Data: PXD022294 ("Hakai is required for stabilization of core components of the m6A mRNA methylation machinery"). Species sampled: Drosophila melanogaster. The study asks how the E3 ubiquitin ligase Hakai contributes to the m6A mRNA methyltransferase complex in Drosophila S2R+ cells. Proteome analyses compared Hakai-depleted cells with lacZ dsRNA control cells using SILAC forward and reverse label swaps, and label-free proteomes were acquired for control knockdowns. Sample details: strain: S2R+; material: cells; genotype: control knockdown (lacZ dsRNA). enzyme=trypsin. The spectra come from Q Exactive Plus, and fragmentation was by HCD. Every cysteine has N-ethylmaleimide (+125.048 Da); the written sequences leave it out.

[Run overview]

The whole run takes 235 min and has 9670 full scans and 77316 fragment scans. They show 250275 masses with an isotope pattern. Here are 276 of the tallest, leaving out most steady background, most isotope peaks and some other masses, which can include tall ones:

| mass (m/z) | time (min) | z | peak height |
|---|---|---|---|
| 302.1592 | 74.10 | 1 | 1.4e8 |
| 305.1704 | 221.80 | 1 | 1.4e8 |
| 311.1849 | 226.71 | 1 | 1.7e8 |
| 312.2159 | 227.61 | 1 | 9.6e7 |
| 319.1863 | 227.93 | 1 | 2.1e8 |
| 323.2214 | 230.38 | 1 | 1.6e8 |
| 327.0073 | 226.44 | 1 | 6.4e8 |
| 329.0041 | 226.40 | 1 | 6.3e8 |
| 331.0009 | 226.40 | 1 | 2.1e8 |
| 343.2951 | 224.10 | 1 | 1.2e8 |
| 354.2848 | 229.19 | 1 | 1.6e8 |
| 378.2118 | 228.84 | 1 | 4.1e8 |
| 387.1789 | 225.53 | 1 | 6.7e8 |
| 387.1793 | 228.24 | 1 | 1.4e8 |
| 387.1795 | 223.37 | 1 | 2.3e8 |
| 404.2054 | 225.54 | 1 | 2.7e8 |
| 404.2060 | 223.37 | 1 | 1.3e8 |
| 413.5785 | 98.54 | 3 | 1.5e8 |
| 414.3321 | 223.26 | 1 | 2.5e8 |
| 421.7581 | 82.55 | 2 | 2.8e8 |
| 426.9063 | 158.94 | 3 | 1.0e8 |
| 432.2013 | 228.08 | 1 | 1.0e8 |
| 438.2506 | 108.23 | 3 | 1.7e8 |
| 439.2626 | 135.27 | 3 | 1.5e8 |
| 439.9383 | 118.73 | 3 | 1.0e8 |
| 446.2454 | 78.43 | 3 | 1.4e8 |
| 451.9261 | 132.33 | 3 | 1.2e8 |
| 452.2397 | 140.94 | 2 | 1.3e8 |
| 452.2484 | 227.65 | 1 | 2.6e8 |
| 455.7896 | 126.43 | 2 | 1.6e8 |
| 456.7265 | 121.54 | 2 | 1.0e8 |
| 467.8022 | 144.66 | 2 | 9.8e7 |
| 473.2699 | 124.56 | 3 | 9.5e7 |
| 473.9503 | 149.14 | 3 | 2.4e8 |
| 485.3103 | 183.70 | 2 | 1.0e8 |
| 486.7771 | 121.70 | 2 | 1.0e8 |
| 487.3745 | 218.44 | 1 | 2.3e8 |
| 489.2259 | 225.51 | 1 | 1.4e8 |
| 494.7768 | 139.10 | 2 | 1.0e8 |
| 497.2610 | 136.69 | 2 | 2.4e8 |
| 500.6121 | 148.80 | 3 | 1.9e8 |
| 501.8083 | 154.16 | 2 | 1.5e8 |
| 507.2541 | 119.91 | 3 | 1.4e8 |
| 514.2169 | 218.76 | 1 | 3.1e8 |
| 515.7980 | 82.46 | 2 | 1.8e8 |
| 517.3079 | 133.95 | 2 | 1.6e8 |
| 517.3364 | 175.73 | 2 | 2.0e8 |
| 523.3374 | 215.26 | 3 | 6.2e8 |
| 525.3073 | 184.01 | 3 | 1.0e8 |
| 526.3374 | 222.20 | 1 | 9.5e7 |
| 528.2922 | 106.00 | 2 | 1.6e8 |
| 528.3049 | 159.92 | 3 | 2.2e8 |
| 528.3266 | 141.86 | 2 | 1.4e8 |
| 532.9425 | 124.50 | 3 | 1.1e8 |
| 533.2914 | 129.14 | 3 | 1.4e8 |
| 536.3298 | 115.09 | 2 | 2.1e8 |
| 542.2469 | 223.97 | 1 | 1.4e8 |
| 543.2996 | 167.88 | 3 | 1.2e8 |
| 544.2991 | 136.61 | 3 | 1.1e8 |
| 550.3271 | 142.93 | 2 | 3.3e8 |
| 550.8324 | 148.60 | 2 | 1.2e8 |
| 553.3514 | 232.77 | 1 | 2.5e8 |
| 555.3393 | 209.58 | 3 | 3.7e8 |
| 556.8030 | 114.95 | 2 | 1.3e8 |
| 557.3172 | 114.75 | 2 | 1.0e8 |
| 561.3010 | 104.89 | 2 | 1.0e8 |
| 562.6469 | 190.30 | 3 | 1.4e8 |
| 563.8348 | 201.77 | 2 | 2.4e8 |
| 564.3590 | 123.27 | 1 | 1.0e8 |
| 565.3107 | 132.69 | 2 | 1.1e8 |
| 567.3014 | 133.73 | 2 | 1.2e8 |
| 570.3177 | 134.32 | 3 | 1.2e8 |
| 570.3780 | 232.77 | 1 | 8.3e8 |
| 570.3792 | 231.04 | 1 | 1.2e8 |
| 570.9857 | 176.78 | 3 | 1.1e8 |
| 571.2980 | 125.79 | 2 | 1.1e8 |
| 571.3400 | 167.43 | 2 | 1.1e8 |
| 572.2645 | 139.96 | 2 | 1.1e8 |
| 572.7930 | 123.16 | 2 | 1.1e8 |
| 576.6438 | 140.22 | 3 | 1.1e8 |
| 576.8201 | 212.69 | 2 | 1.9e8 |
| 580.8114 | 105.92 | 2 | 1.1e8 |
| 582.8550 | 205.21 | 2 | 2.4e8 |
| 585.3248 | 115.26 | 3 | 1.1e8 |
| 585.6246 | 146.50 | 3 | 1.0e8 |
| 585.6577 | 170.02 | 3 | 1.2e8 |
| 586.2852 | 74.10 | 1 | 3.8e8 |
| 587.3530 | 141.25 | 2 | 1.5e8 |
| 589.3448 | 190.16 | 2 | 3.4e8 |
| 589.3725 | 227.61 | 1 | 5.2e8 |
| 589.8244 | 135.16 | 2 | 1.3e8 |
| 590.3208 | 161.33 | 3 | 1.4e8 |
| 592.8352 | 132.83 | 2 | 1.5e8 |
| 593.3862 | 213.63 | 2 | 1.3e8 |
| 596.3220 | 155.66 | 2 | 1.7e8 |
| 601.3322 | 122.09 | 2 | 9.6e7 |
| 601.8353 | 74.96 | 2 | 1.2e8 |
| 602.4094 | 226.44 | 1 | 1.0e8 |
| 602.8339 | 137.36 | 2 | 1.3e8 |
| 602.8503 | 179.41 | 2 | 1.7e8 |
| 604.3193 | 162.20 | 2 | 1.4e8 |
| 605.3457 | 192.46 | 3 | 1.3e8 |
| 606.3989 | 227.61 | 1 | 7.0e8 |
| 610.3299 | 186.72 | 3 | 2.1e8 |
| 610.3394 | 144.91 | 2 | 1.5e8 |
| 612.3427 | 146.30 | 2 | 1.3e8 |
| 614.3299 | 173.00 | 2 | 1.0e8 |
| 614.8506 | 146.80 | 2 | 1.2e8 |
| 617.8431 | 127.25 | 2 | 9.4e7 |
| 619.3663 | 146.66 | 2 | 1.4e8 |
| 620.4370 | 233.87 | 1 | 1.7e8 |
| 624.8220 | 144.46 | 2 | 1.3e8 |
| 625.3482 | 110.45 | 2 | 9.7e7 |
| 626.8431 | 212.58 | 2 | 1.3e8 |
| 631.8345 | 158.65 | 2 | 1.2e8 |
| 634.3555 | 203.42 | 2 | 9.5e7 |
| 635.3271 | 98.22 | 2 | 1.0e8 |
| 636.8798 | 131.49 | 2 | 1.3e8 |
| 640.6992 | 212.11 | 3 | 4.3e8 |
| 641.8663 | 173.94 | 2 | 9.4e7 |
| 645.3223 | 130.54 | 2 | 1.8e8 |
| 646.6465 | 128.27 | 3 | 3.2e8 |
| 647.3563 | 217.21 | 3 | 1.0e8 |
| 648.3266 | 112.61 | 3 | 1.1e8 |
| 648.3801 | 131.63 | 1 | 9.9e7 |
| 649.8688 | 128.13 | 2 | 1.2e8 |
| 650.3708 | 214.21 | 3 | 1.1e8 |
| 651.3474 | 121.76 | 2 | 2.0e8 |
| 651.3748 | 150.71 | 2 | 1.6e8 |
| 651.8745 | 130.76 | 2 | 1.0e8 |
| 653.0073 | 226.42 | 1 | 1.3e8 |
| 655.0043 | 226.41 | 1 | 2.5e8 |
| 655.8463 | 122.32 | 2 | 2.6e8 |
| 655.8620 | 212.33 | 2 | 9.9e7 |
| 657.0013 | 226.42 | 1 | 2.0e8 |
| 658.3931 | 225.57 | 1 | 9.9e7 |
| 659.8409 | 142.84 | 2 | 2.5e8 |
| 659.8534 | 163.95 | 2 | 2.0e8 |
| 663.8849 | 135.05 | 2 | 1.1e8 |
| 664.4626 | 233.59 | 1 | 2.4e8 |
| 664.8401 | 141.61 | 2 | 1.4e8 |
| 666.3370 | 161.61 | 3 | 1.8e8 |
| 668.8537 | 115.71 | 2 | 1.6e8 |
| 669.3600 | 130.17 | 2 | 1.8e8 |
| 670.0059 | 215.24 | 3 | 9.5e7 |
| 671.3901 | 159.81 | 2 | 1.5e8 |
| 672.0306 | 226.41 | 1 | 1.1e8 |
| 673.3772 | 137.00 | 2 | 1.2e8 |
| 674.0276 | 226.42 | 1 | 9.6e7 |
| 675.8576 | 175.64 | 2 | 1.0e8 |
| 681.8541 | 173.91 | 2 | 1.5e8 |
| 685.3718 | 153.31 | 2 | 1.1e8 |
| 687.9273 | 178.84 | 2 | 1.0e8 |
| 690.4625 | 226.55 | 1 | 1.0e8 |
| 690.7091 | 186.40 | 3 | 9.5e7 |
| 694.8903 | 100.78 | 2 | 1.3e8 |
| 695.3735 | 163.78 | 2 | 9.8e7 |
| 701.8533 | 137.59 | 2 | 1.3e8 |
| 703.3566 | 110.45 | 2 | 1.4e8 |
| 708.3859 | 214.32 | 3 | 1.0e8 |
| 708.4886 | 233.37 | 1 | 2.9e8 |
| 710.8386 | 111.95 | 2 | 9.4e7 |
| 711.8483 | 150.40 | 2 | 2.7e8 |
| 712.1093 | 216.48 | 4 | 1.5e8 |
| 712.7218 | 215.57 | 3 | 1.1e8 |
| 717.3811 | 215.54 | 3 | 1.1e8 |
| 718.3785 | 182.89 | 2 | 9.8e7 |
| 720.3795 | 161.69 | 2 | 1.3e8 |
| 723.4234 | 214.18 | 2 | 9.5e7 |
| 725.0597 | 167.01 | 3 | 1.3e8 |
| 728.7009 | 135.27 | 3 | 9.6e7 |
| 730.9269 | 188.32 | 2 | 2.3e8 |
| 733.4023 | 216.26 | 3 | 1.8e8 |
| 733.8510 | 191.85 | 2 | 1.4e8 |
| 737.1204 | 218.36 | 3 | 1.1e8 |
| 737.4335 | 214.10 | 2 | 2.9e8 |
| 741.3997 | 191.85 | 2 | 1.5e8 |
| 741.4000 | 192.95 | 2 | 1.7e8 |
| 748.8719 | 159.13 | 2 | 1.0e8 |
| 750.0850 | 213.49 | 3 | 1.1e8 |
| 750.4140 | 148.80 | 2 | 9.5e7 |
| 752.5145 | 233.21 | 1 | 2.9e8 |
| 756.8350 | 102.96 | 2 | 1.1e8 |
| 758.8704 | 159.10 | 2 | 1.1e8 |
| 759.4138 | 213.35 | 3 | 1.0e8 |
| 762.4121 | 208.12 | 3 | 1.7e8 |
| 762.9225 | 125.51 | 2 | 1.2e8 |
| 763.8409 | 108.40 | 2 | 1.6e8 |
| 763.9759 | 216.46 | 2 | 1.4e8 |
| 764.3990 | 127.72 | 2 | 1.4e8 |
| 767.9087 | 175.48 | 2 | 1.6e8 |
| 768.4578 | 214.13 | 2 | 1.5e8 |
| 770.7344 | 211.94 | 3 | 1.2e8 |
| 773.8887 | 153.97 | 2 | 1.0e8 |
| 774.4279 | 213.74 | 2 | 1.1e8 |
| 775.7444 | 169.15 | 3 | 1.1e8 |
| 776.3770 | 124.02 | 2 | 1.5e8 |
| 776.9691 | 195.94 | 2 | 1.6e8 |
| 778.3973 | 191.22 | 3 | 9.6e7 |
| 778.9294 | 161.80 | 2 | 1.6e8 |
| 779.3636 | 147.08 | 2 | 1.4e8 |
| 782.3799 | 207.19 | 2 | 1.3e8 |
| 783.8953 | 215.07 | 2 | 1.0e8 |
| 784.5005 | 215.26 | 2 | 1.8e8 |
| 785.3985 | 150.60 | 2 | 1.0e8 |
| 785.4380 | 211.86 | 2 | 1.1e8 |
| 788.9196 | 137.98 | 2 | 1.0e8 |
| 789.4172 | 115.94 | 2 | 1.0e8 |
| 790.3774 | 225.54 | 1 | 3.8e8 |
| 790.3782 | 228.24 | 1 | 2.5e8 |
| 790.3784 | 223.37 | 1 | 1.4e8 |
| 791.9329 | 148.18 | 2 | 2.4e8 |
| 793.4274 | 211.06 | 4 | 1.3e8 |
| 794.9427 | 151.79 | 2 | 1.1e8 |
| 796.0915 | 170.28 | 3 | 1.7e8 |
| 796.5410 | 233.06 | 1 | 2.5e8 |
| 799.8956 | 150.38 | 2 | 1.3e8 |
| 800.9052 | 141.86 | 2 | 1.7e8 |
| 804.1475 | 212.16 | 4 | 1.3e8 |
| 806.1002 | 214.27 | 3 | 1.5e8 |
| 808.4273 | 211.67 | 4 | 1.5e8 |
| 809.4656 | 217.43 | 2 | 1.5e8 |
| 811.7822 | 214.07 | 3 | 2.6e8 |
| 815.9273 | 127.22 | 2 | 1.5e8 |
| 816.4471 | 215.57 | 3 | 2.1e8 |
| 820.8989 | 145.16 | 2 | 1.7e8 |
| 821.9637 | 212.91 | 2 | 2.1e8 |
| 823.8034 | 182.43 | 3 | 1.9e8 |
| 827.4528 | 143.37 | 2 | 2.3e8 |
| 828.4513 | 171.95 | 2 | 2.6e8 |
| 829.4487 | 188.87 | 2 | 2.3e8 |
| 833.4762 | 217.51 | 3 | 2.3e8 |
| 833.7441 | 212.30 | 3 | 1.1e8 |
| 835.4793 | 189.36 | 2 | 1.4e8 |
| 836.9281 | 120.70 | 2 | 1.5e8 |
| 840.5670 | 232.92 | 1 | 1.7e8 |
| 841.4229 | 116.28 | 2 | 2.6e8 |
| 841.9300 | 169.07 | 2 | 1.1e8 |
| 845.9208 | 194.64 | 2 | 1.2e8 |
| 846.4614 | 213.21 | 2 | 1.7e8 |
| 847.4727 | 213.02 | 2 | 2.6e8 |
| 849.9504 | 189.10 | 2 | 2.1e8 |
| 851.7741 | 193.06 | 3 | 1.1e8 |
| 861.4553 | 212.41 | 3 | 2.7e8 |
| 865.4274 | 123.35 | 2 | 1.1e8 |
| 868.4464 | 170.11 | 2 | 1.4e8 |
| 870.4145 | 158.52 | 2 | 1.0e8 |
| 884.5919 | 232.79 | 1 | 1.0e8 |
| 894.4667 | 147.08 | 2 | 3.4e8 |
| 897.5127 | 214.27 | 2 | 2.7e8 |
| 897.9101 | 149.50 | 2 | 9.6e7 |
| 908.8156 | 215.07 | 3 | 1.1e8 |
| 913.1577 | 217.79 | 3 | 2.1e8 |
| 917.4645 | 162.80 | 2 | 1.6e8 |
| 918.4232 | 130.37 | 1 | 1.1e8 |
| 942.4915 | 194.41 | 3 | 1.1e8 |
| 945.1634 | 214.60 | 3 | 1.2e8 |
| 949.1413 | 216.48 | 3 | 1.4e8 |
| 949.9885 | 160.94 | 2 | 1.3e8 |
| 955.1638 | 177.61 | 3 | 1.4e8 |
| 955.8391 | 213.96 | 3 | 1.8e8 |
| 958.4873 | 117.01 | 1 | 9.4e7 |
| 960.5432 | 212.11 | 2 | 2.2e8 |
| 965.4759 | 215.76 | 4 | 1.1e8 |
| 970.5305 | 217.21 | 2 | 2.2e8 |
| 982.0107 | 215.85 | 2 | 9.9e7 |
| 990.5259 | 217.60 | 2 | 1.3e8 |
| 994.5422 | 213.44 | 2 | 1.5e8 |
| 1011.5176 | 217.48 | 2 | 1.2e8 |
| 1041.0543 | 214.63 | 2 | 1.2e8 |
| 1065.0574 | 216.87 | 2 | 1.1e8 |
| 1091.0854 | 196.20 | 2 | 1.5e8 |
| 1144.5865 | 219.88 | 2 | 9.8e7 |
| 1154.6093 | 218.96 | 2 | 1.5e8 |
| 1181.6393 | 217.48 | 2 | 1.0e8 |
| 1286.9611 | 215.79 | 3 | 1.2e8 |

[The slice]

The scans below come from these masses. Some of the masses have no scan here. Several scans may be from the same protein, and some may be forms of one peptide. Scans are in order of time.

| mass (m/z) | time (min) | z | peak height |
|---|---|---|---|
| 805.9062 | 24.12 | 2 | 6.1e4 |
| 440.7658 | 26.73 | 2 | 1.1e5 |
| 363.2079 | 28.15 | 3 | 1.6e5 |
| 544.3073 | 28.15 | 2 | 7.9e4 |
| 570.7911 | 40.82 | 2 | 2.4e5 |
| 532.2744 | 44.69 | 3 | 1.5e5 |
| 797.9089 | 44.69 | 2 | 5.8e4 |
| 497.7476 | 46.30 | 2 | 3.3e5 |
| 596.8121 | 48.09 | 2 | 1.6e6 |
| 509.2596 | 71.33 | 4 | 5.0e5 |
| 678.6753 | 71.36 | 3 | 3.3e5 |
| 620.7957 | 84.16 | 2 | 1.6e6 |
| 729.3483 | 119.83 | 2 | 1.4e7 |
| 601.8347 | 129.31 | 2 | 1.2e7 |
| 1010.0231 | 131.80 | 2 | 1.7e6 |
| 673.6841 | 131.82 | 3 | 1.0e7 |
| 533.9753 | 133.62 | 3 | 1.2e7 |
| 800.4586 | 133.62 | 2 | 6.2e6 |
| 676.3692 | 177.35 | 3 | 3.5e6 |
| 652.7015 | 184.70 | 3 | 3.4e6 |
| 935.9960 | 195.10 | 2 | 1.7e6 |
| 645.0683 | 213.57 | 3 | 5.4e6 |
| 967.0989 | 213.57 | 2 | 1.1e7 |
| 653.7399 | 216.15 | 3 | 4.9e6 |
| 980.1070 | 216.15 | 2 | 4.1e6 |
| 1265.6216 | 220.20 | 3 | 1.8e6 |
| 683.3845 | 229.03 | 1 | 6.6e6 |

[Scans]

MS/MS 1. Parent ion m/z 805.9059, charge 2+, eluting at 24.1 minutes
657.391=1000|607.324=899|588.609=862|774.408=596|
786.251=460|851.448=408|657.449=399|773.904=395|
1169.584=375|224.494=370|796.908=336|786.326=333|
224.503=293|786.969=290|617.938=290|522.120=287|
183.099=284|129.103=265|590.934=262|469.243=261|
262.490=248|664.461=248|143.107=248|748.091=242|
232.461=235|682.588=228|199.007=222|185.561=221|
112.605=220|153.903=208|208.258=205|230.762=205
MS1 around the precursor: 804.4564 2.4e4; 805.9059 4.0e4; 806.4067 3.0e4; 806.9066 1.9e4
Proposed peptides:
1. KQEM(+15.99)QVVSTTQSTK (uncertain, 60%)
Peak annotations: p-CH4SO 2+ isotope (774.41); y8 (851.45); p-CH4SO 2+ (773.90); p-H2O 2+ (796.91); y1-H2O (129.10); b4-CH4SO (469.24)

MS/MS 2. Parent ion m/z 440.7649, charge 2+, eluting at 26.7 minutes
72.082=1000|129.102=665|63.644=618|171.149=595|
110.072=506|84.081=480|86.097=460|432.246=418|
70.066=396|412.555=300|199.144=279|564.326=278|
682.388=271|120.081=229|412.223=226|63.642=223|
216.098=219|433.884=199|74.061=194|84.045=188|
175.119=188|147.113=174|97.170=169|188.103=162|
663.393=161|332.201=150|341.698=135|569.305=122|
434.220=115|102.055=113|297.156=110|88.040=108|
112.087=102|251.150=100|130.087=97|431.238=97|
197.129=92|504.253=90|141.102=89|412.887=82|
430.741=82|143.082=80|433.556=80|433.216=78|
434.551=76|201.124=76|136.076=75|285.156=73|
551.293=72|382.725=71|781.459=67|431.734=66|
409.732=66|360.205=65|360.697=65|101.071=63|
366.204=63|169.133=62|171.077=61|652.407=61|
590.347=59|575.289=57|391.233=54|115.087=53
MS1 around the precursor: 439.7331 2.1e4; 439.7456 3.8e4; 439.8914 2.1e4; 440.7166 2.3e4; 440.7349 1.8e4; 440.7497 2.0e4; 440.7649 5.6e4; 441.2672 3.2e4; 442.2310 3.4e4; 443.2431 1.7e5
Proposed peptides:
1. VVLHPSTK (favoured, 80%)
Peak annotations: imm V (72.08); y1-H2O (129.10); a2 (171.15); imm H (110.07); imm K-NH3 (84.08); imm L/I (86.10); y4 (432.25); imm P (70.07); b2 (199.14); y6 (682.39); imm T (74.06); y1 (147.11); y6 2+ (341.70); y5 (569.31); internal-LH (251.15); y1-NH3 (130.09); y5 2+ (285.16); y5-H2O (551.29); y7 (781.46); y7 2+ (391.23)

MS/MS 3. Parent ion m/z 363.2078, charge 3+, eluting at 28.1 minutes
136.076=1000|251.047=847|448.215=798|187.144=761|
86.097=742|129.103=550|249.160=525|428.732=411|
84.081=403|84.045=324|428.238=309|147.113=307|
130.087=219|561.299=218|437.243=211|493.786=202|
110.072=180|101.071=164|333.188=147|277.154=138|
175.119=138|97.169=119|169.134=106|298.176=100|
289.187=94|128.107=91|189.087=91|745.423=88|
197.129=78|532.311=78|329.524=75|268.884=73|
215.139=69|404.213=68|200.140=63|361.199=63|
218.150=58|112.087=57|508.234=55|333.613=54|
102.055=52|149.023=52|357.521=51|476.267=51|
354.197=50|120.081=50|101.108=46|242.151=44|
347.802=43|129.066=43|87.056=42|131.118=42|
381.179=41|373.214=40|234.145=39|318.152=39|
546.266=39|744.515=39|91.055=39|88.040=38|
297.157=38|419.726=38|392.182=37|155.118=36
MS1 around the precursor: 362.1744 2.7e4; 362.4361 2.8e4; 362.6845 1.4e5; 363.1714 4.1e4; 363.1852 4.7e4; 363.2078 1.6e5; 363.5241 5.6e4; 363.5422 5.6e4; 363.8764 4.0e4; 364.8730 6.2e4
Proposed peptides:
1. TLQNVKDAAK (secure, 99%)
Peak annotations: a2 (187.14); imm L/I (86.10); y1-H2O (129.10); y8-NH3 2+ (428.73); imm K-NH3 (84.08); imm Q-NH3 (84.05); y8-H2O 2+ (428.24); y1 (147.11); y1-NH3 (130.09); y8 2+ (437.24); y9 2+ (493.79); imm Q (101.07); y3 (289.19); y7 (745.42); b2-H2O (197.13); y5 (532.31); y9 3+ (329.52); b2 (215.14); y4 (404.21); y2-H2O (200.14); y2 (218.15); imm K (101.11); imm N (87.06); y7 2+ (373.21); imm D (88.04)

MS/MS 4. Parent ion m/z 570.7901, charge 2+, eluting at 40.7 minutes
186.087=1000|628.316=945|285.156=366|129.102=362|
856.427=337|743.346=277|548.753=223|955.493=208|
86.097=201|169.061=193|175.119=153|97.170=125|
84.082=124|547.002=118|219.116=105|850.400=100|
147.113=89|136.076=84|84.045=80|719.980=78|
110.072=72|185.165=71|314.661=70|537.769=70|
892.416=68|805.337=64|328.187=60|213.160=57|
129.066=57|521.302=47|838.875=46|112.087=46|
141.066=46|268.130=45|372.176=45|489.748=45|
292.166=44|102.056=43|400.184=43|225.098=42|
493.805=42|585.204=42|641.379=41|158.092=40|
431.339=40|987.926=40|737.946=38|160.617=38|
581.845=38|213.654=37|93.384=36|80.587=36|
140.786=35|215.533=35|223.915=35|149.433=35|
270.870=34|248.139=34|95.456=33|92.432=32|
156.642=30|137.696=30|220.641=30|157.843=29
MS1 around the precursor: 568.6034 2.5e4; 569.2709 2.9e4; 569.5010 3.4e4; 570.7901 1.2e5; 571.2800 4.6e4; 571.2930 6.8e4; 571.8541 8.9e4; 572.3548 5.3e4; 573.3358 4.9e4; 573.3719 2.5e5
Proposed peptides:
1. GQVIDPQNNR (secure, 98%)
Peak annotations: b2 (186.09); y5 (628.32); b3 (285.16); y7 (856.43); y6 (743.35); y8 (955.49); imm L/I (86.10); b2-NH3 (169.06); y1 (175.12); imm Q-NH3 (84.05); internal-VI-CO (185.17); y5 2+ (314.66); internal-VID (328.19); internal-VI (213.16); imm R-NH3 (112.09); b3-NH3 (268.13); y6 2+ (372.18); a2 (158.09)

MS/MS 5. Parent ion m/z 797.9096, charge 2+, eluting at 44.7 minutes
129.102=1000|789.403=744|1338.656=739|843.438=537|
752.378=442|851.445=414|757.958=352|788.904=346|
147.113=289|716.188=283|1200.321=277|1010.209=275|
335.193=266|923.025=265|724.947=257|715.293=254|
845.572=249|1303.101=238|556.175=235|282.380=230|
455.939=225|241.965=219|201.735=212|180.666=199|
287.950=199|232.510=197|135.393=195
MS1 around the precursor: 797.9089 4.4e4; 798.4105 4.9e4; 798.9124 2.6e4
Proposed peptides:
1. KQEMQVVSTTQSTK (probable, 90%)
Peak annotations: y1-H2O (129.10); p-NH3 2+ (789.40); y12 (1338.66); b7 (843.44); y7 (752.38); y8 (851.45); p-H2O 2+ (788.90); y1 (147.11); y3 (335.19)

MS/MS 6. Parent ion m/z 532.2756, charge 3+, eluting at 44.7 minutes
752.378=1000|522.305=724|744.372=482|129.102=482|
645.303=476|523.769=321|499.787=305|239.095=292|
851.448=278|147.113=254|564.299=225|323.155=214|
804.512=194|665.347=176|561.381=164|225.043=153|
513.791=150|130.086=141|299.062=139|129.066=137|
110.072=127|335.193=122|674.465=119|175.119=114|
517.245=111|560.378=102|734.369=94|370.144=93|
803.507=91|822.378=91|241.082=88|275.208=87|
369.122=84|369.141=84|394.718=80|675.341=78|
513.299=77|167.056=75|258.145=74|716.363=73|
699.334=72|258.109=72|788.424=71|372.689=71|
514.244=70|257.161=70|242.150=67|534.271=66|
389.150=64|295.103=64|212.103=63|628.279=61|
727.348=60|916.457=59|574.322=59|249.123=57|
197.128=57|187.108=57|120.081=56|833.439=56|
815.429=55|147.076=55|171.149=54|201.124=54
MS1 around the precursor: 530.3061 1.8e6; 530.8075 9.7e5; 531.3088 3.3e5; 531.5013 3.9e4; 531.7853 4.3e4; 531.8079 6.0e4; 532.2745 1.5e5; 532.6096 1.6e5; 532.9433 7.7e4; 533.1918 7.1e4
The same neutral mass as scan 5, at another charge and at about the same time. Shared peaks include that scan's y1, y3, y7 and y8.
Proposed peptides:
1. KQEMQVVSTTQSTK (secure, 99%)
Peak annotations: y7 (752.38); b6 (744.37); y1-H2O (129.10); b5 (645.30); y8 (851.45); y1 (147.11); y5 (564.30); b5 2+ (323.16); y6 (665.35); y1-NH3 (130.09); y3 (335.19); b4 (517.25); y7-H2O (734.37); internal-QE (258.11); b6 2+ (372.69); b2 (257.16); internal-QEM (389.15); b5-NH3 (628.28); b6-NH3 (727.35); internal-VS (187.11); b2-H2O 2+ (120.08); y8-H2O (833.44)

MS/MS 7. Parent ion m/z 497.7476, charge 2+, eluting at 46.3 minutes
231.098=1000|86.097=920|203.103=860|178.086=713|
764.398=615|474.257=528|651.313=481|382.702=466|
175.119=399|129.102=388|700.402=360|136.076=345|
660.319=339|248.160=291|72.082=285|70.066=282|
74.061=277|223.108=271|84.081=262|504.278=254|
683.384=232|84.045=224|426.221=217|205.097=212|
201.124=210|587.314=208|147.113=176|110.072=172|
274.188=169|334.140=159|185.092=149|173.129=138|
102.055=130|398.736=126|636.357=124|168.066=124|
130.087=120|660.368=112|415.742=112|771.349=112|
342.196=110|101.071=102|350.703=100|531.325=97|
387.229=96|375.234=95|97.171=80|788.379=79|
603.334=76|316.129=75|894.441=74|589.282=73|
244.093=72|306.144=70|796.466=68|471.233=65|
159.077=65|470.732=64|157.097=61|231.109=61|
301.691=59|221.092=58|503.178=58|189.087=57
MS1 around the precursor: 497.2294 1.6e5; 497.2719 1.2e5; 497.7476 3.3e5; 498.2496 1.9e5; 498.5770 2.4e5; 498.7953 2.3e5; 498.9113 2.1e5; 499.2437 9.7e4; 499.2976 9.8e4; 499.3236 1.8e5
Proposed peptides:
1. TEIM(+15.99)ETVR (secure, 99%)
Peak annotations: b2 (231.10); imm L/I (86.10); a2 (203.10); y6 (764.40); y5 (651.31); y6 2+ (382.70); y1 (175.12); y6-CH4SO (700.40); imm V (72.08); a1 (74.06); y4 (504.28); imm E-H2O (84.05); internal-TV (201.12); y5-CH4SO (587.31); y2 (274.19); internal-TV-CO (173.13); imm E (102.06); y6-CH4SO 2+ (350.70); y3 (375.23)

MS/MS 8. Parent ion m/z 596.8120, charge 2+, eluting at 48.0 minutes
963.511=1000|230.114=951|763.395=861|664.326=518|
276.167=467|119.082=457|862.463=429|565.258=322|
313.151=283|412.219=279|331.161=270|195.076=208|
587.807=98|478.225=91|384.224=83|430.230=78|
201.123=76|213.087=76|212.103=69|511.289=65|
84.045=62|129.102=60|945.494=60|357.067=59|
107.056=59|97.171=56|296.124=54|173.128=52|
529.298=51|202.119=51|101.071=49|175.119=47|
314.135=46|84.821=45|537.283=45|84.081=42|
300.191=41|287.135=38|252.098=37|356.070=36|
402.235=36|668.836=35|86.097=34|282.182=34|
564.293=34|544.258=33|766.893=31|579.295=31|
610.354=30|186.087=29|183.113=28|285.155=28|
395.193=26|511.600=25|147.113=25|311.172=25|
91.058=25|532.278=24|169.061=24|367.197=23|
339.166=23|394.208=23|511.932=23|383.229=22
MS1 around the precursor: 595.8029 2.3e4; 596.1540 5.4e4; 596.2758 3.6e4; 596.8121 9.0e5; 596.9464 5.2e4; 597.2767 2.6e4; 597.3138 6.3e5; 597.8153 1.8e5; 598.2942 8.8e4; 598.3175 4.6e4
Proposed peptides:
1. TQTVVVSSDTR (secure, 99%)
Peak annotations: y9 (963.51); b2 (230.11); y7 (763.40); y6 (664.33); y2 (276.17); y8 (862.46); y5 (565.26); b3-H2O (313.15); b4-H2O (412.22); b3 (331.16); p-H2O 2+ (587.81); y4 (478.23); b4 (430.23); internal-TV (201.12); b2-NH3 (213.09); b2-H2O (212.10); b5-H2O (511.29); imm Q-NH3 (84.05); y9-H2O (945.49); internal-TV-CO (173.13); b5 (529.30); a2 (202.12); imm Q (101.07); y1 (175.12); b3-NH3 (314.14); y10-H2O 2+ (537.28); internal-TVV (300.19); a4 (402.24); internal-TVV-H2O (282.18); b6-H2O (610.35); internal-TV-H2O (183.11)

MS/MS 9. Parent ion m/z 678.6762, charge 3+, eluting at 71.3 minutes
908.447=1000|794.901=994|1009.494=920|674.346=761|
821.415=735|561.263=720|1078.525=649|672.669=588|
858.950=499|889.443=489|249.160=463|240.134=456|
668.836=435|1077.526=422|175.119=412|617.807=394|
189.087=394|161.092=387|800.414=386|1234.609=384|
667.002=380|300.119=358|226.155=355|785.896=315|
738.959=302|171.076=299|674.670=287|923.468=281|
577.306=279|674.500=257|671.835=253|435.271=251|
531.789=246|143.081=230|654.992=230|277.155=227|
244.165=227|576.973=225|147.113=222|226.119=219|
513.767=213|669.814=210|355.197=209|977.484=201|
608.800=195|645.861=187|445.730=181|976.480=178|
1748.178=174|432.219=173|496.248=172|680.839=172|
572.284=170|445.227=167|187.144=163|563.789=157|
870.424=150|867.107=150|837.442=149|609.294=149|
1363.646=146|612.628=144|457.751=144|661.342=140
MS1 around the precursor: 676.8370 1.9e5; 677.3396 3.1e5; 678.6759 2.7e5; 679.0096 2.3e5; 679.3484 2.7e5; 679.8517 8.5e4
Proposed peptides:
1. STEKPKEPQTSFIEQER (secure, 99%)
Peak annotations: y7 (908.45); y13 2+ (794.90); y8 (1009.49); y5 (674.35); y6 (821.42); y4 (561.26); p-H2O 3+ (672.67); y14 2+ (858.95); y1 (175.12); y10 2+ (617.81); b2 (189.09); a2 (161.09); b7 (800.41); y10 (1234.61); b3-H2O (300.12); internal-KP (226.16); y13-H2O 2+ (785.90); b2-H2O (171.08); y15 2+ (923.47); b12-H2O 2+ (671.84); internal-PQ (226.12); internal-EKP (355.20); y10-H2O 2+ (608.80); y3 (432.22); y8-H2O 2+ (496.25); b12 2+ (680.84); b10 2+ (563.79); y10-NH3 2+ (609.29); y11 (1363.65)

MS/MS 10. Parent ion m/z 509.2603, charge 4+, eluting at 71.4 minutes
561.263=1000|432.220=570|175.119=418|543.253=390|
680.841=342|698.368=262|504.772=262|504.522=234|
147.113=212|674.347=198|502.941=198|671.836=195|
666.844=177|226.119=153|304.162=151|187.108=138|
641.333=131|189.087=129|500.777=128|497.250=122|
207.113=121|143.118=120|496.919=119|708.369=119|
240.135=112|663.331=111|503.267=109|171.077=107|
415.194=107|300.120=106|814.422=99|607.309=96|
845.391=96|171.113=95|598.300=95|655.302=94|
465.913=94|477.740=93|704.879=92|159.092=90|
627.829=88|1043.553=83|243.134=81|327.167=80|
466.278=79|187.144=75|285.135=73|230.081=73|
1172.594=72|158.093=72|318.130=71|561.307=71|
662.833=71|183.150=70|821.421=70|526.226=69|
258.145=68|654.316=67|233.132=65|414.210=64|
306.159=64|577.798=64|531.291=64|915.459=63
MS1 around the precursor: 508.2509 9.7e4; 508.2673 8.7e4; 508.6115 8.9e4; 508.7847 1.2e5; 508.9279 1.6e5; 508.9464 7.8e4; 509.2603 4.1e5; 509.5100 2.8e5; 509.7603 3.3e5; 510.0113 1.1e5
Same neutral mass as scan 9, in a different charge state and at about the same time. The peaks in common include scan 9's b2, b12 2+, y1, y3, y4, y5 and y6.
Proposed peptides:
1. STEKPKEPQTSFIEQER (secure, 99%)
Peak annotations: y4 (561.26); y3 (432.22); y1 (175.12); y4-H2O (543.25); b12 2+ (680.84); y5 (674.35); b12-H2O 2+ (671.84); internal-PQ (226.12); y2 (304.16); b2 (189.09); internal-EK-H2O (240.14); b2-H2O (171.08); y3-NH3 (415.19); b3-H2O (300.12); b11 2+ (607.31); b11-H2O 2+ (598.30); internal-IE (243.13); internal-PQT (327.17); y1-NH3 (158.09); b3 (318.13); y6 (821.42); internal-EK (258.15); y3-H2O (414.21)

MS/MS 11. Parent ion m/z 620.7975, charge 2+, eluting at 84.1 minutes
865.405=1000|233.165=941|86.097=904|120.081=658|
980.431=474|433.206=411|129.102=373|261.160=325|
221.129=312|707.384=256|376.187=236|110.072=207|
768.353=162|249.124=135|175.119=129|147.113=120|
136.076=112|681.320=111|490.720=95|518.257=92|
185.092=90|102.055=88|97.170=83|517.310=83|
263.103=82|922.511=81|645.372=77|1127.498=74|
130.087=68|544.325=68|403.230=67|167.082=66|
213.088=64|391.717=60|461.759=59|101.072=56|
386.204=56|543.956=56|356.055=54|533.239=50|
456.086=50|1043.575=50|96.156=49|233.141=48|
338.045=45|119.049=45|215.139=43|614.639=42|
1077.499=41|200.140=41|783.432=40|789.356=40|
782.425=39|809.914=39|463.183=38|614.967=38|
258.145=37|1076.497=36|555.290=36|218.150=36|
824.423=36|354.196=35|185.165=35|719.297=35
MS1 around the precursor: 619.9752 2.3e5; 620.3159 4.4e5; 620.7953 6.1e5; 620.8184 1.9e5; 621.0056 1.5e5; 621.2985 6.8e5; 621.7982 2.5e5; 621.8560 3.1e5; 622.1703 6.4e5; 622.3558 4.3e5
Proposed peptides:
1. LFDPSYDQQK (secure, 99%)
Peak annotations: y7 (865.41); a2 (233.17); imm L/I (86.10); imm F (120.08); y8 (980.43); y7 2+ (433.21); y1-H2O (129.10); b2 (261.16); b3 (376.19); y6 (768.35); y1 (147.11); imm Y (136.08); y5 (681.32); y8 2+ (490.72); y4 (518.26); internal-PS (185.09); internal-FD (263.10); y9 (1127.50); y1-NH3 (130.09); y3 (403.23); internal-PS-H2O (167.08); internal-DP (213.09); imm Q (101.07); y3-NH3 (386.20); internal-DPSY (463.18); y2-NH3 (258.15); internal-PSYDQQ (719.30)

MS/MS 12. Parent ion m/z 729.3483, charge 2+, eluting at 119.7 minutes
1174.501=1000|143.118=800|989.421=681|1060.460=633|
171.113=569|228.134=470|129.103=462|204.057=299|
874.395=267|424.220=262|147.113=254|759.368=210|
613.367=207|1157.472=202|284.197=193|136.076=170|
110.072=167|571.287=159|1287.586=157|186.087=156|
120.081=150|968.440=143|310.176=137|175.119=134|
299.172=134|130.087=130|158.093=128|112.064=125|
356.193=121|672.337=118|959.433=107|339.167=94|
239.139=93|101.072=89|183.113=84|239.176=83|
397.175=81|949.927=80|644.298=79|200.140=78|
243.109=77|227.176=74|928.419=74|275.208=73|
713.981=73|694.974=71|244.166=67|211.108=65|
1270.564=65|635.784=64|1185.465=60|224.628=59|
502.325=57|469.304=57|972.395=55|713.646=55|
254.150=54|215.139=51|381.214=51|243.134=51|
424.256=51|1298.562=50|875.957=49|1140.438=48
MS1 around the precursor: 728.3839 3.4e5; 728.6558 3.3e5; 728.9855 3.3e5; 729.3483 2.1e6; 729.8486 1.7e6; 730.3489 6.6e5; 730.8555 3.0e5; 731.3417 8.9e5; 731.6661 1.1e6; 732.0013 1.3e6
Proposed peptides:
1. GIINADDSTFNYK (secure, 99%)
Peak annotations: y10 (1174.50); a2 (143.12); y8 (989.42); y9 (1060.46); b2 (171.11); internal-IN (228.13); y1-H2O (129.10); y7 (874.40); y3 (424.22); y1 (147.11); y6 (759.37); y10-NH3 (1157.47); b3 (284.20); imm Y (136.08); y4 (571.29); y11 (1287.59); internal-NA (186.09); imm F (120.08); y2 (310.18); internal-INA (299.17); y1-NH3 (130.09); internal-NA-CO (158.09); y5 (672.34); y11 2+ (644.30); internal-IN-CO (200.14); internal-II (227.18); y11-NH3 (1270.56); y11-NH3 2+ (635.78); y8-NH3 (972.40); b4-NH3 (381.21)

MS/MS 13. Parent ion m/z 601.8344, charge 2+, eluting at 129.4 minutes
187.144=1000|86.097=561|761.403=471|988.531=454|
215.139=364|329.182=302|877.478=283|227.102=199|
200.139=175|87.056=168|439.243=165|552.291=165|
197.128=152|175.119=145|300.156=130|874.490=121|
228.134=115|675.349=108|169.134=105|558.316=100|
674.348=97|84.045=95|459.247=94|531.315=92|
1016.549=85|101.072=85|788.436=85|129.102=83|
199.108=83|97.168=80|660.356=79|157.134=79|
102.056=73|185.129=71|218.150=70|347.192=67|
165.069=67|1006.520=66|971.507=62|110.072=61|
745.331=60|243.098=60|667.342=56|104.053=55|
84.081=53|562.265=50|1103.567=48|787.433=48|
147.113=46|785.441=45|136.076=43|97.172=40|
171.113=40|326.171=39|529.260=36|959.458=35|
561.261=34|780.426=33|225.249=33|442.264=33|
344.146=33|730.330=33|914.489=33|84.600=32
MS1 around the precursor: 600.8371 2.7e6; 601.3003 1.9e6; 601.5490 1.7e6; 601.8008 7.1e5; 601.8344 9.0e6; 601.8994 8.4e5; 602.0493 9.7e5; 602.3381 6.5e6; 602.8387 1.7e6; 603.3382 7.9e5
Proposed peptides:
1. TLNITEAIEAK (secure, 99%)
Peak annotations: a2 (187.14); imm L/I (86.10); y7 (761.40); y9 (988.53); b2 (215.14); b3 (329.18); y2-H2O (200.14); imm N (87.06); b2-H2O (197.13); y8 (874.49); internal-LN (228.13); imm E-H2O (84.05); y5 (531.32); y1-H2O (129.10); y6 (660.36); imm E (102.06); y2 (218.15); y3 (347.19); y9-NH3 (971.51); imm K-NH3 (84.08); y1 (147.11); b4 (442.26)
Apparently also in the isolation window: LADLLLQEER, 2+, precursor 600.34. Ions: y1 (175.12); b2 (185.13); b3 (300.16); y4 (561.26); y5 (674.35); y6 (787.43)

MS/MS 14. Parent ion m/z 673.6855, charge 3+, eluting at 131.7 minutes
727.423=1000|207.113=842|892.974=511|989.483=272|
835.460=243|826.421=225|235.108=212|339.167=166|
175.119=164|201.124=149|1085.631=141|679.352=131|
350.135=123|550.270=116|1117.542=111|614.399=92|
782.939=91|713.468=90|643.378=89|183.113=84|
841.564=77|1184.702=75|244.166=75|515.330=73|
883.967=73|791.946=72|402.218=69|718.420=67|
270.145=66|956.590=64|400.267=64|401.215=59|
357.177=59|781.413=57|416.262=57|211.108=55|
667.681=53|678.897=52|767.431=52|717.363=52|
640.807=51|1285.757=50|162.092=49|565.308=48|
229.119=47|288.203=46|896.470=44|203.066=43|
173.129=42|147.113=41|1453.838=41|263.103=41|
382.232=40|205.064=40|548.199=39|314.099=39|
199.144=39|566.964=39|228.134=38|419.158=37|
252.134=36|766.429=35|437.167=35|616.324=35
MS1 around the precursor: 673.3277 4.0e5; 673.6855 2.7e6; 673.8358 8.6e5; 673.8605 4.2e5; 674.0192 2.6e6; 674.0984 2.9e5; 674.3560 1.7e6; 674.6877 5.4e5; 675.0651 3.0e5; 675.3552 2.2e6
Proposed peptides:
1. SFDSEPATVEDKVVVLQR (secure, 99%)
Peak annotations: y13 2+ (727.42); a2 (207.11); y16 2+ (892.97); y15 2+ (835.46); b2 (235.11); y1 (175.12); internal-TV (201.12); y9 (1085.63); b3 (350.14); y5 (614.40); y14-H2O 2+ (782.94); y6 (713.47); y11 2+ (643.38); internal-TV-H2O (183.11); y7 (841.56); y10 (1184.70); y4 (515.33); y16-H2O 2+ (883.97); y14 2+ (791.95); y13-H2O 2+ (718.42); internal-PAT (270.15); y8 (956.59); y3 (416.26); internal-VE-H2O (211.11); p-H2O 3+ (667.68); y12 2+ (678.90); y11 (1285.76); internal-VE (229.12); internal-DS (203.07); internal-TV-CO (173.13); y13 (1453.84); internal-FD (263.10); b5-H2O (548.20); internal-VV (199.14); b4-H2O (419.16); internal-PAT-H2O (252.13); b4 (437.17)

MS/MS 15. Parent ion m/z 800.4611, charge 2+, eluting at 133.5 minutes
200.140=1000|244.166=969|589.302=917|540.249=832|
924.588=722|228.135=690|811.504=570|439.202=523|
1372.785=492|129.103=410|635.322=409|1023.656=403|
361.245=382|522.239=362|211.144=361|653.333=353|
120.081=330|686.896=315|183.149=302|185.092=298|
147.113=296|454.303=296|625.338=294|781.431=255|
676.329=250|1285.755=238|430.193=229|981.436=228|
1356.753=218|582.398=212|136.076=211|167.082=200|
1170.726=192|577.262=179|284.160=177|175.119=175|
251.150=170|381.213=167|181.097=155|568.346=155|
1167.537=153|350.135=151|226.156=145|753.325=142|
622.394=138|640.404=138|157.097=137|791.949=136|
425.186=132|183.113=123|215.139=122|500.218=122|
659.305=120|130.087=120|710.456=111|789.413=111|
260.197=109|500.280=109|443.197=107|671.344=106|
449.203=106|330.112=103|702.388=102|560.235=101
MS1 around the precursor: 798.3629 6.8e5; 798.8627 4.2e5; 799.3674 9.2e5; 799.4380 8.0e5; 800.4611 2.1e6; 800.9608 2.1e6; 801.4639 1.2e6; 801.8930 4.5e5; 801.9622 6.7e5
Proposed peptides:
1. NLSDFVITQKPIPK (secure, 99%)
Peak annotations: a2 (200.14); y2 (244.17); y8 (924.59); b2 (228.14); y7 (811.50); y12 (1372.79); y1-H2O (129.10); y9 (1023.66); internal-PI (211.14); imm F (120.08); y12 2+ (686.90); internal-PI-CO (183.15); y1 (147.11); y4 (454.30); b6 (676.33); y11 (1285.76); b4 (430.19); b12 (1356.75); y5 (582.40); y10 (1170.73); b5 (577.26); internal-SDF (350.14); y2-H2O (226.16); p-NH3 2+ (791.95); internal-IT (215.14); b6-NH3 (659.31); y1-NH3 (130.09); y6 (710.46); b7 (789.41); internal-SDFV (449.20); b5-NH3 (560.24)

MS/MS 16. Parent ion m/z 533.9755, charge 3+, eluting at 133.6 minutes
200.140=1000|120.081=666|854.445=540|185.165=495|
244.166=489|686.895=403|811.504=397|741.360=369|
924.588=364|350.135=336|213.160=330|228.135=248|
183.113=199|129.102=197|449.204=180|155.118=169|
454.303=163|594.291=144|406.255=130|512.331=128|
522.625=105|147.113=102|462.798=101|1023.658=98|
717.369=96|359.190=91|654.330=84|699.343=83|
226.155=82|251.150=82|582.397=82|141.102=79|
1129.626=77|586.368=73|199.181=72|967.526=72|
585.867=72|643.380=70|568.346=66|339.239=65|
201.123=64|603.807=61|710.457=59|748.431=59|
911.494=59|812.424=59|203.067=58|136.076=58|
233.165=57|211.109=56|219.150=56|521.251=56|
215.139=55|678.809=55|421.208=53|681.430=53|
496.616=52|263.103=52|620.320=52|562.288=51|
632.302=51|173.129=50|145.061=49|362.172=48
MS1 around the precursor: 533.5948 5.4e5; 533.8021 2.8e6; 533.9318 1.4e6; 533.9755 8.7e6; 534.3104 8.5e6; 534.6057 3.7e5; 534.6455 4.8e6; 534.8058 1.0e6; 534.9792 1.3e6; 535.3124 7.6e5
The same neutral mass as scan 15, at another charge and at about the same time. The peaks in common include scan 15's y2, y4, y5, y6, y7, y8, y9 and y12 2+.
Proposed peptides:
1. NLSDFVITQKPIPK (secure, 99%)
Peak annotations: a2 (200.14); imm F (120.08); y2 (244.17); y12 2+ (686.90); y7 (811.50); y8 (924.59); internal-SDF (350.14); b2 (228.14); internal-LS-H2O (183.11); y1-H2O (129.10); internal-SDFV (449.20); y4 (454.30); y7 2+ (406.26); y9 2+ (512.33); y1 (147.11); y8 2+ (462.80); y9 (1023.66); y2-H2O (226.16); y5 (582.40); y10 2+ isotope (586.37); y10 2+ (585.87); y11 2+ (643.38); y3-H2O (339.24); internal-LS (201.12); y6 (710.46); internal-SD (203.07); b2-NH3 (211.11); internal-IT (215.14); internal-DF (263.10); internal-LS-CO (173.13); internal-DFV (362.17)
Apparently also in the isolation window: VLIFSQMTK, 2+, precursor 533.80. Ions: b2 (213.16); y5 (594.29); y6 (741.36); y7 (854.45); y8 (967.53)

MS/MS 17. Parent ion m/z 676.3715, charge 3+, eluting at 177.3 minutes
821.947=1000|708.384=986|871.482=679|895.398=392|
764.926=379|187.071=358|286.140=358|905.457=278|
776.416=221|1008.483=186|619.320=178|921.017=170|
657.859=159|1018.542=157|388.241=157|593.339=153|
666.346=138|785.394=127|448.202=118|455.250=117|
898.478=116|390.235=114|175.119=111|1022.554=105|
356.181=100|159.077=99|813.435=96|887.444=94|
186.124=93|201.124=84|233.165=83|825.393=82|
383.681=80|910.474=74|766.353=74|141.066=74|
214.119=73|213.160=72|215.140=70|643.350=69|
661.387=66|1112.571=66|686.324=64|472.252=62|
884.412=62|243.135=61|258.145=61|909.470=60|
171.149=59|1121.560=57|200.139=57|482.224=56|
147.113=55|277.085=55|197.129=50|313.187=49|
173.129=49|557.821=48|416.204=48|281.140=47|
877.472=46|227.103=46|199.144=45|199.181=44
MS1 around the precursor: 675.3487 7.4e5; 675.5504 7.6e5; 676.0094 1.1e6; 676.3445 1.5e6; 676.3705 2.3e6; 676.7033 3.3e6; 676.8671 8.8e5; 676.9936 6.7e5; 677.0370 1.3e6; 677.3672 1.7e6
Proposed peptides:
1. GEVVNITEALNTGLIDGRR (probable, 90%)
Peak annotations: y15 2+ (821.95); y13 2+ (708.38); y16 2+ (871.48); y14 2+ (764.93); b2 (187.07); b3 (286.14); y17 2+ (921.02); y12 2+ (657.86); y3 (388.24); y11 2+ (593.34); y1 (175.12); a2 (159.08); y15-NH3 2+ (813.44); internal-VN-CO (186.12); b8-NH3 (825.39); internal-VN (214.12); internal-IT (215.14); y4-H2O 2+ (243.14); a3 (258.15); internal-VV-CO (171.15); b5-NH3 (482.22); internal-IT-H2O (197.13); internal-VVN (313.19); y10 2+ (557.82); internal-VV (199.14)

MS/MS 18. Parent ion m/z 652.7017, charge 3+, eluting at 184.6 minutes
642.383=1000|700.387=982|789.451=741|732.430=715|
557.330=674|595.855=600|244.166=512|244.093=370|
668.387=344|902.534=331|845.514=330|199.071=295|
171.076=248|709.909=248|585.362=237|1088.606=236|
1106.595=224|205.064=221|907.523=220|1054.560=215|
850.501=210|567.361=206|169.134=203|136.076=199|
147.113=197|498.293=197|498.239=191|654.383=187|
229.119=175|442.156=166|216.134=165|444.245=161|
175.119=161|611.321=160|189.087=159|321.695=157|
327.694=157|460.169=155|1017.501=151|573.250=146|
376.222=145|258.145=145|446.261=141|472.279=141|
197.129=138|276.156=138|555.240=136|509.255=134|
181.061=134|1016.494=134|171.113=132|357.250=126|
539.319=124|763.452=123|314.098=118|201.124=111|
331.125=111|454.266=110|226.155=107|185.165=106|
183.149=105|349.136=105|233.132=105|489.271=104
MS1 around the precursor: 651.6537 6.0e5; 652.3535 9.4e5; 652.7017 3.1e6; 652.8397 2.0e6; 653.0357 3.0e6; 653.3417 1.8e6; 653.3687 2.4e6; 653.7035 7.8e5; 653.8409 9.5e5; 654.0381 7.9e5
Proposed peptides:
1. SKVEIPPVGM(+15.99)IFPVAVEK (secure, 99%)
Peak annotations: y6 (642.38); y13 2+ (700.39); y7 (789.45); b5 (557.33); y13-CH4SO 2+ (668.39); y8 (902.53); y10 (1106.60); internal-GM(+15.99) (205.06); b9 (907.52); b10 (1054.56); b8 (850.50); internal-PV-CO (169.13); y1 (147.11); internal-PPVGM(+15.99) (498.24); b6 (654.38); internal-VE (229.12); b2 (216.13); b4 (444.25); internal-PPVGM(+15.99)I (611.32); y6 2+ (321.70); b6 2+ (327.69); b7 2+ (376.22); y2-H2O (258.15); y4 (446.26); internal-PV (197.13); y2 (276.16); internal-VA (171.11); b5-H2O (539.32); internal-VE-CO (201.12); b9 2+ (454.27)

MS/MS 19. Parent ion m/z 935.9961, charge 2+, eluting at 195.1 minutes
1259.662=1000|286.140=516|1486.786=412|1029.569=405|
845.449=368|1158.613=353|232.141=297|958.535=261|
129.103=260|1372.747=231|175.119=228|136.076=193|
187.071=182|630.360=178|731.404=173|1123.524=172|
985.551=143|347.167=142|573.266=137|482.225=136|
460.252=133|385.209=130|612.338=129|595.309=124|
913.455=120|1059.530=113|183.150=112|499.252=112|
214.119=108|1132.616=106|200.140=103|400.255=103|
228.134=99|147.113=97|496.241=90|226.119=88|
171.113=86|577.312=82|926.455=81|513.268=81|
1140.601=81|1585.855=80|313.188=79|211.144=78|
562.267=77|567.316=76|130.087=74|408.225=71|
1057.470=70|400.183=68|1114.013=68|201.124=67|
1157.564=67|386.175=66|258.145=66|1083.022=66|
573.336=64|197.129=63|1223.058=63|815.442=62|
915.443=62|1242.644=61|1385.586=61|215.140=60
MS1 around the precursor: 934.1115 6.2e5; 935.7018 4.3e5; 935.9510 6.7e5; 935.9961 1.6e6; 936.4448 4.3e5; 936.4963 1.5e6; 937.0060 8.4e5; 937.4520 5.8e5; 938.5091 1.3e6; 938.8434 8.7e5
Compared with scan 17, the neutral mass is about 156.12 Da lighter. Shared peaks include that scan's b2, b3 and y1.
Proposed peptides:
1. GEVVNITEALNTGLIDGR (secure, 99%)
Peak annotations: y12 (1259.66); b3 (286.14); y14 (1486.79); y10 (1029.57); y8 (845.45); y11 (1158.61); y2 (232.14); y9 (958.54); y13 (1372.75); y1 (175.12); b2 (187.07); y6 (630.36); y7 (731.40); y3 (347.17); b5-NH3 (482.23); y4 (460.25); b4 (385.21); b6 (612.34); b6-NH3 (595.31); b9 (913.46); b5 (499.25); internal-VN (214.12); internal-NI-CO (200.14); internal-NI (228.13); internal-GL (171.11); b11 (1140.60); y15 (1585.86); internal-VVN (313.19); a3 (258.15); y5 (573.34); internal-IT-H2O (197.13); y12-NH3 (1242.64); internal-IT (215.14)

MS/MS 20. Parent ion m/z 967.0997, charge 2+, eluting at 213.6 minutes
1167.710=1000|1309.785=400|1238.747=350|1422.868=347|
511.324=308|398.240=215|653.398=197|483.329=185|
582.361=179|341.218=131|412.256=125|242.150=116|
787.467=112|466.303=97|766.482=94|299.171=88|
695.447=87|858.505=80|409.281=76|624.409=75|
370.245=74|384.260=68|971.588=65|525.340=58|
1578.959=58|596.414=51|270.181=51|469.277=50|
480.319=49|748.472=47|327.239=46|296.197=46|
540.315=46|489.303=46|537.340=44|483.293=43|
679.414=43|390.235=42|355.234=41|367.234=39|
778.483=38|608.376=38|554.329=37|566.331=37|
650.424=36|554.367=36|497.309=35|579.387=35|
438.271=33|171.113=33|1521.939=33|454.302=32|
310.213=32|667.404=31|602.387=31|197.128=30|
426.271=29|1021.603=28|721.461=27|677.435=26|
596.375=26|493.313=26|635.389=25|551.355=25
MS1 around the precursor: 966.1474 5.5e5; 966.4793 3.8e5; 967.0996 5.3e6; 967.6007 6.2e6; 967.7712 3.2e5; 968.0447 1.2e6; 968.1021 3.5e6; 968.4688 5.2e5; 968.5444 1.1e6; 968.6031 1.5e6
Proposed peptides:
1. LGALGVIAAPVLAGGAIVSGVK (secure, 99%)
Peak annotations: y13 (1167.71); y15 (1309.79); y14 (1238.75); y16 (1422.87); b6 (511.32); a6 (483.33); internal-ALGV (341.22); b5 (412.26); b3 (242.15); y9 (787.47); b9 (766.48); internal-GALG (299.17); b8 (695.45); y10 (858.51); b7 (624.41); a5 (384.26); y11 (971.59); y18 (1578.96); a7 (596.41); internal-LGV (270.18); b9-H2O (748.47); a4 (327.24); y5 (489.30); y4 (390.24); b4 (355.23); internal-PVLAG (438.27); b2 (171.11); y17 (1521.94); internal-PVL (310.21); y6 (602.39); internal-PV (197.13); b8-H2O (677.44); b6-H2O (493.31)

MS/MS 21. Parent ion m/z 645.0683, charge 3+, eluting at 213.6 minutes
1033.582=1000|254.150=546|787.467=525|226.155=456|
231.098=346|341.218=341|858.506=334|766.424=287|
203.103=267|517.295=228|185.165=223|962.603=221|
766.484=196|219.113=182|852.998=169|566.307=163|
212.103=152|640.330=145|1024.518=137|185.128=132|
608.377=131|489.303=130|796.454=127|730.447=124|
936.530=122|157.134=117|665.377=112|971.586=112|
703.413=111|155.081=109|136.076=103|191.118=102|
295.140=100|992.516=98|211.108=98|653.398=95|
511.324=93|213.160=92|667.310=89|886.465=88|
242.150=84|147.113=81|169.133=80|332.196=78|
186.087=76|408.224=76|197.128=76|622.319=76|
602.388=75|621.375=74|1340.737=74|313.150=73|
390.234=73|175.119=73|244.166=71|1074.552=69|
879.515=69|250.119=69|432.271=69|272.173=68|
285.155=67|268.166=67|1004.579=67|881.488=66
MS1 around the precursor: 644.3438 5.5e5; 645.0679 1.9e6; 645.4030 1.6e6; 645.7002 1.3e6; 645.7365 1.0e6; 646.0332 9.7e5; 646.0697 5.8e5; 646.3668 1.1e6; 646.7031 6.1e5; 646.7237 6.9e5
Same neutral mass as scan 20, in a different charge state and at about the same time. Recurring here: scan 20's b6, b9, y4, y5, y6, y9, y10 and y11.
Proposed peptides:
1. LGALGVIAAPVLAGGAIVSGVK (secure, 99%)
Peak annotations: y9 (787.47); internal-ALGV (341.22); y10 (858.51); b11 (962.60); b9 (766.48); y5 (489.30); y8 (730.45); y11 (971.59); b6 (511.32); b3 (242.15); y1 (147.11); internal-AGG (186.09); y6 (602.39); y4 (390.23); internal-APV (268.17)

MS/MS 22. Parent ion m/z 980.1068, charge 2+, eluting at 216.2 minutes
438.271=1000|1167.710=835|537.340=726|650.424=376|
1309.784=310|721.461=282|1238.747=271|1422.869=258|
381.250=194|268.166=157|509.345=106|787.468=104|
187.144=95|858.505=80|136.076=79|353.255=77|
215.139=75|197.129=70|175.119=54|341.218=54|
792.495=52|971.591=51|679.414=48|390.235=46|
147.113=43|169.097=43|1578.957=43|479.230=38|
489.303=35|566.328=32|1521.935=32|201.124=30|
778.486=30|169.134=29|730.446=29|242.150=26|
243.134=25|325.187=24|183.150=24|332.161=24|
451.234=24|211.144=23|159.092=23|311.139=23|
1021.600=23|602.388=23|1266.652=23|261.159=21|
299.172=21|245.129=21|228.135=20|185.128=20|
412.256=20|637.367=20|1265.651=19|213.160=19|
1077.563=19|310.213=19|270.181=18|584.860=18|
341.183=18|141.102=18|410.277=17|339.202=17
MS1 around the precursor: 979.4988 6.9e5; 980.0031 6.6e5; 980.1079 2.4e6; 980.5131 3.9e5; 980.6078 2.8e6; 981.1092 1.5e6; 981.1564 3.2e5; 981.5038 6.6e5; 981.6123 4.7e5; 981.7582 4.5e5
Relative to scan 20, the neutral mass is about 26.01 Da heavier. Recurring here: scan 20's y10, y11, y13, y14, y15, y16, y17 and y18. Shifted by that mass: that scan's b2 to 197.13, b3 to 268.17, b4 to 381.25, b5 to 438.27, b6 to 537.34.
Proposed peptides:
1. (+26.02)-LGALGVIAAPVLAGGAIVSGVK (probable, 90%)
Peak annotations: b5 (438.27); y13 (1167.71); b6 (537.34); b7 (650.42); y15 (1309.78); b8 (721.46); y14 (1238.75); y16 (1422.87); b4 (381.25); b3 (268.17); a6 (509.35); y9 (787.47); y10 (858.51); a4 (353.26); b2 (197.13); internal-ALGV (341.22); b9 (792.50); y11 (971.59); y4 (390.24); y1 (147.11); internal-AP (169.10); y18 (1578.96); y5 (489.30); y17 (1521.94); a2 (169.13); y8 (730.45); internal-GAL (242.15); y6 (602.39); internal-GALG (299.17); internal-AL (185.13); internal-VI (213.16); internal-PVL (310.21); internal-LGV (270.18); internal-AP-CO (141.10); a5 (410.28); internal-AAPV (339.20)

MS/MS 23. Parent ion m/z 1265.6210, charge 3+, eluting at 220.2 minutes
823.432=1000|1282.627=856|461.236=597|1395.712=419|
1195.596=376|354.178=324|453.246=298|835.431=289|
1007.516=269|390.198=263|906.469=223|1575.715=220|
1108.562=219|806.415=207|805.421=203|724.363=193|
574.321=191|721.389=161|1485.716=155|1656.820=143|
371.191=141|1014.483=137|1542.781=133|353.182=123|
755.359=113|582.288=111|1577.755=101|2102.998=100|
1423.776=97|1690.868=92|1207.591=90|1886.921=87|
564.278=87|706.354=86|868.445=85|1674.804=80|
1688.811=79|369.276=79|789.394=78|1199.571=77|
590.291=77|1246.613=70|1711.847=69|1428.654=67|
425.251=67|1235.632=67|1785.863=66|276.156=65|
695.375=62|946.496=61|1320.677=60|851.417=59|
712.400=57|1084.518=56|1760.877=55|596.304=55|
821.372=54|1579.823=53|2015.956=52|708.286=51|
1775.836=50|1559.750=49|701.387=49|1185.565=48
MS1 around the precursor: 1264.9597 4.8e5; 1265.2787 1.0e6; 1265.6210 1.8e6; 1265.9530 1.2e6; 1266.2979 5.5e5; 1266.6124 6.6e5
Proposed peptides:
1. ELQPQQVPSEVDNLLSETENFISSTTANFIANEK with an M+2 precursor (secure, 99%)
Peak annotations: b7 (823.43); y12 (1282.63); y4 (461.24); y13 (1395.71); y11 (1195.60); internal-QPQ (354.18); internal-PQQV (453.25); y7 (835.43); b9 (1007.52); y3 (390.20); y8 (906.47); y10 (1108.56); b7-H2O (805.42); b6 (724.36); y5 (574.32); y6 (721.39); y27 2+ (1485.72); y15 (1656.82); b3 (371.19); y14 (1542.78); b3-H2O (353.18); y19 (2103.00); b15 (1690.87); y17 (1886.92); b6-H2O (706.35); y31 2+ (1711.85); b11 (1235.63); y16 (1785.86); y2 (276.16); b16-NH3 (1760.88); b5 (596.30); y18 (2015.96)

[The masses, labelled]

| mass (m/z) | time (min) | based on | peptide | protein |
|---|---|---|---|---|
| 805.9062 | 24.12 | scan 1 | KQEM(+15.99)QVVSTTQSTK (uncertain) | shot, if the peptide is right |
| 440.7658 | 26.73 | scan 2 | VVLHPSTK (uncertain) | shot, if the peptide is right |
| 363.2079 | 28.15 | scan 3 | TLQNVKDAAK | shot |
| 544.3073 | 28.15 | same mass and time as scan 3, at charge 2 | TLQNVKDAAK | shot |
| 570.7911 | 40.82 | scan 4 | GQVIDPQNNR | shot |
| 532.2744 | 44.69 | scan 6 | KQEMQVVSTTQSTK | shot |
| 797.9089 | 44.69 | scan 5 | KQEMQVVSTTQSTK | shot |
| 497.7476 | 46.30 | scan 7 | TEIM(+15.99)ETVR | shot |
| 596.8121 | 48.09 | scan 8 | TQTVVVSSDTR | shot |
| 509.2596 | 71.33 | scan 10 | STEKPKEPQTSFIEQER | shot |
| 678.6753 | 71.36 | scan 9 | STEKPKEPQTSFIEQER | shot |
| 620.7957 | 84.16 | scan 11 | LFDPSYDQQK | shot |
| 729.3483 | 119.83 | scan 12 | GIINADDSTFNYK | shot |
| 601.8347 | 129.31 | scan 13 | TLNITEAIEAK | shot |
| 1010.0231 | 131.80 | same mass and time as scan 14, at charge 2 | SFDSEPATVEDKVVVLQR | shot |
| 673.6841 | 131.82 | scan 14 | SFDSEPATVEDKVVVLQR | shot |
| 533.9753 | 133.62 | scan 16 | NLSDFVITQKPIPK | shot |
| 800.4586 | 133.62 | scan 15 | NLSDFVITQKPIPK | shot |
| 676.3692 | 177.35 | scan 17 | GEVVNITEALNTGLIDGRR | shot |
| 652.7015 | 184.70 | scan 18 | SKVEIPPVGM(+15.99)IFPVAVEK | shot |
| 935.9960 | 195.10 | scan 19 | GEVVNITEALNTGLIDGR | shot |
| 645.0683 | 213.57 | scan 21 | LGALGVIAAPVLAGGAIVSGVK | shot |
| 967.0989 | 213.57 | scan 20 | LGALGVIAAPVLAGGAIVSGVK | shot |
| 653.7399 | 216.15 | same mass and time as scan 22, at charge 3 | (+26.02)-LGALGVIAAPVLAGGAIVSGVK | shot |
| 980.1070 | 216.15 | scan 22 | (+26.02)-LGALGVIAAPVLAGGAIVSGVK | shot |
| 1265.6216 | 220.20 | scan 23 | ELQPQQVPSEVDNLLSETENFISSTTANFIANEK with an M+2 precursor | shot |
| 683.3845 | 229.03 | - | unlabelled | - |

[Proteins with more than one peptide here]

- Scans 3, 4, 5, 6, 7, 8, 9, 10, 11, 12, 13, 14, 15, 16, 17, 18, 19, 20, 21, 22 and 23: 16 peptides of Short stop, isoform H (shot, A1Z9J3). These scans cover residues 2433-2450, 2486-2514, 2602-2614, 2617-2655, 2739-2760, 2841-2865, 2886-2917, 2932-2948 and 2951-2984 of its 8805 residues. Scans 1 and 2 may belong here too.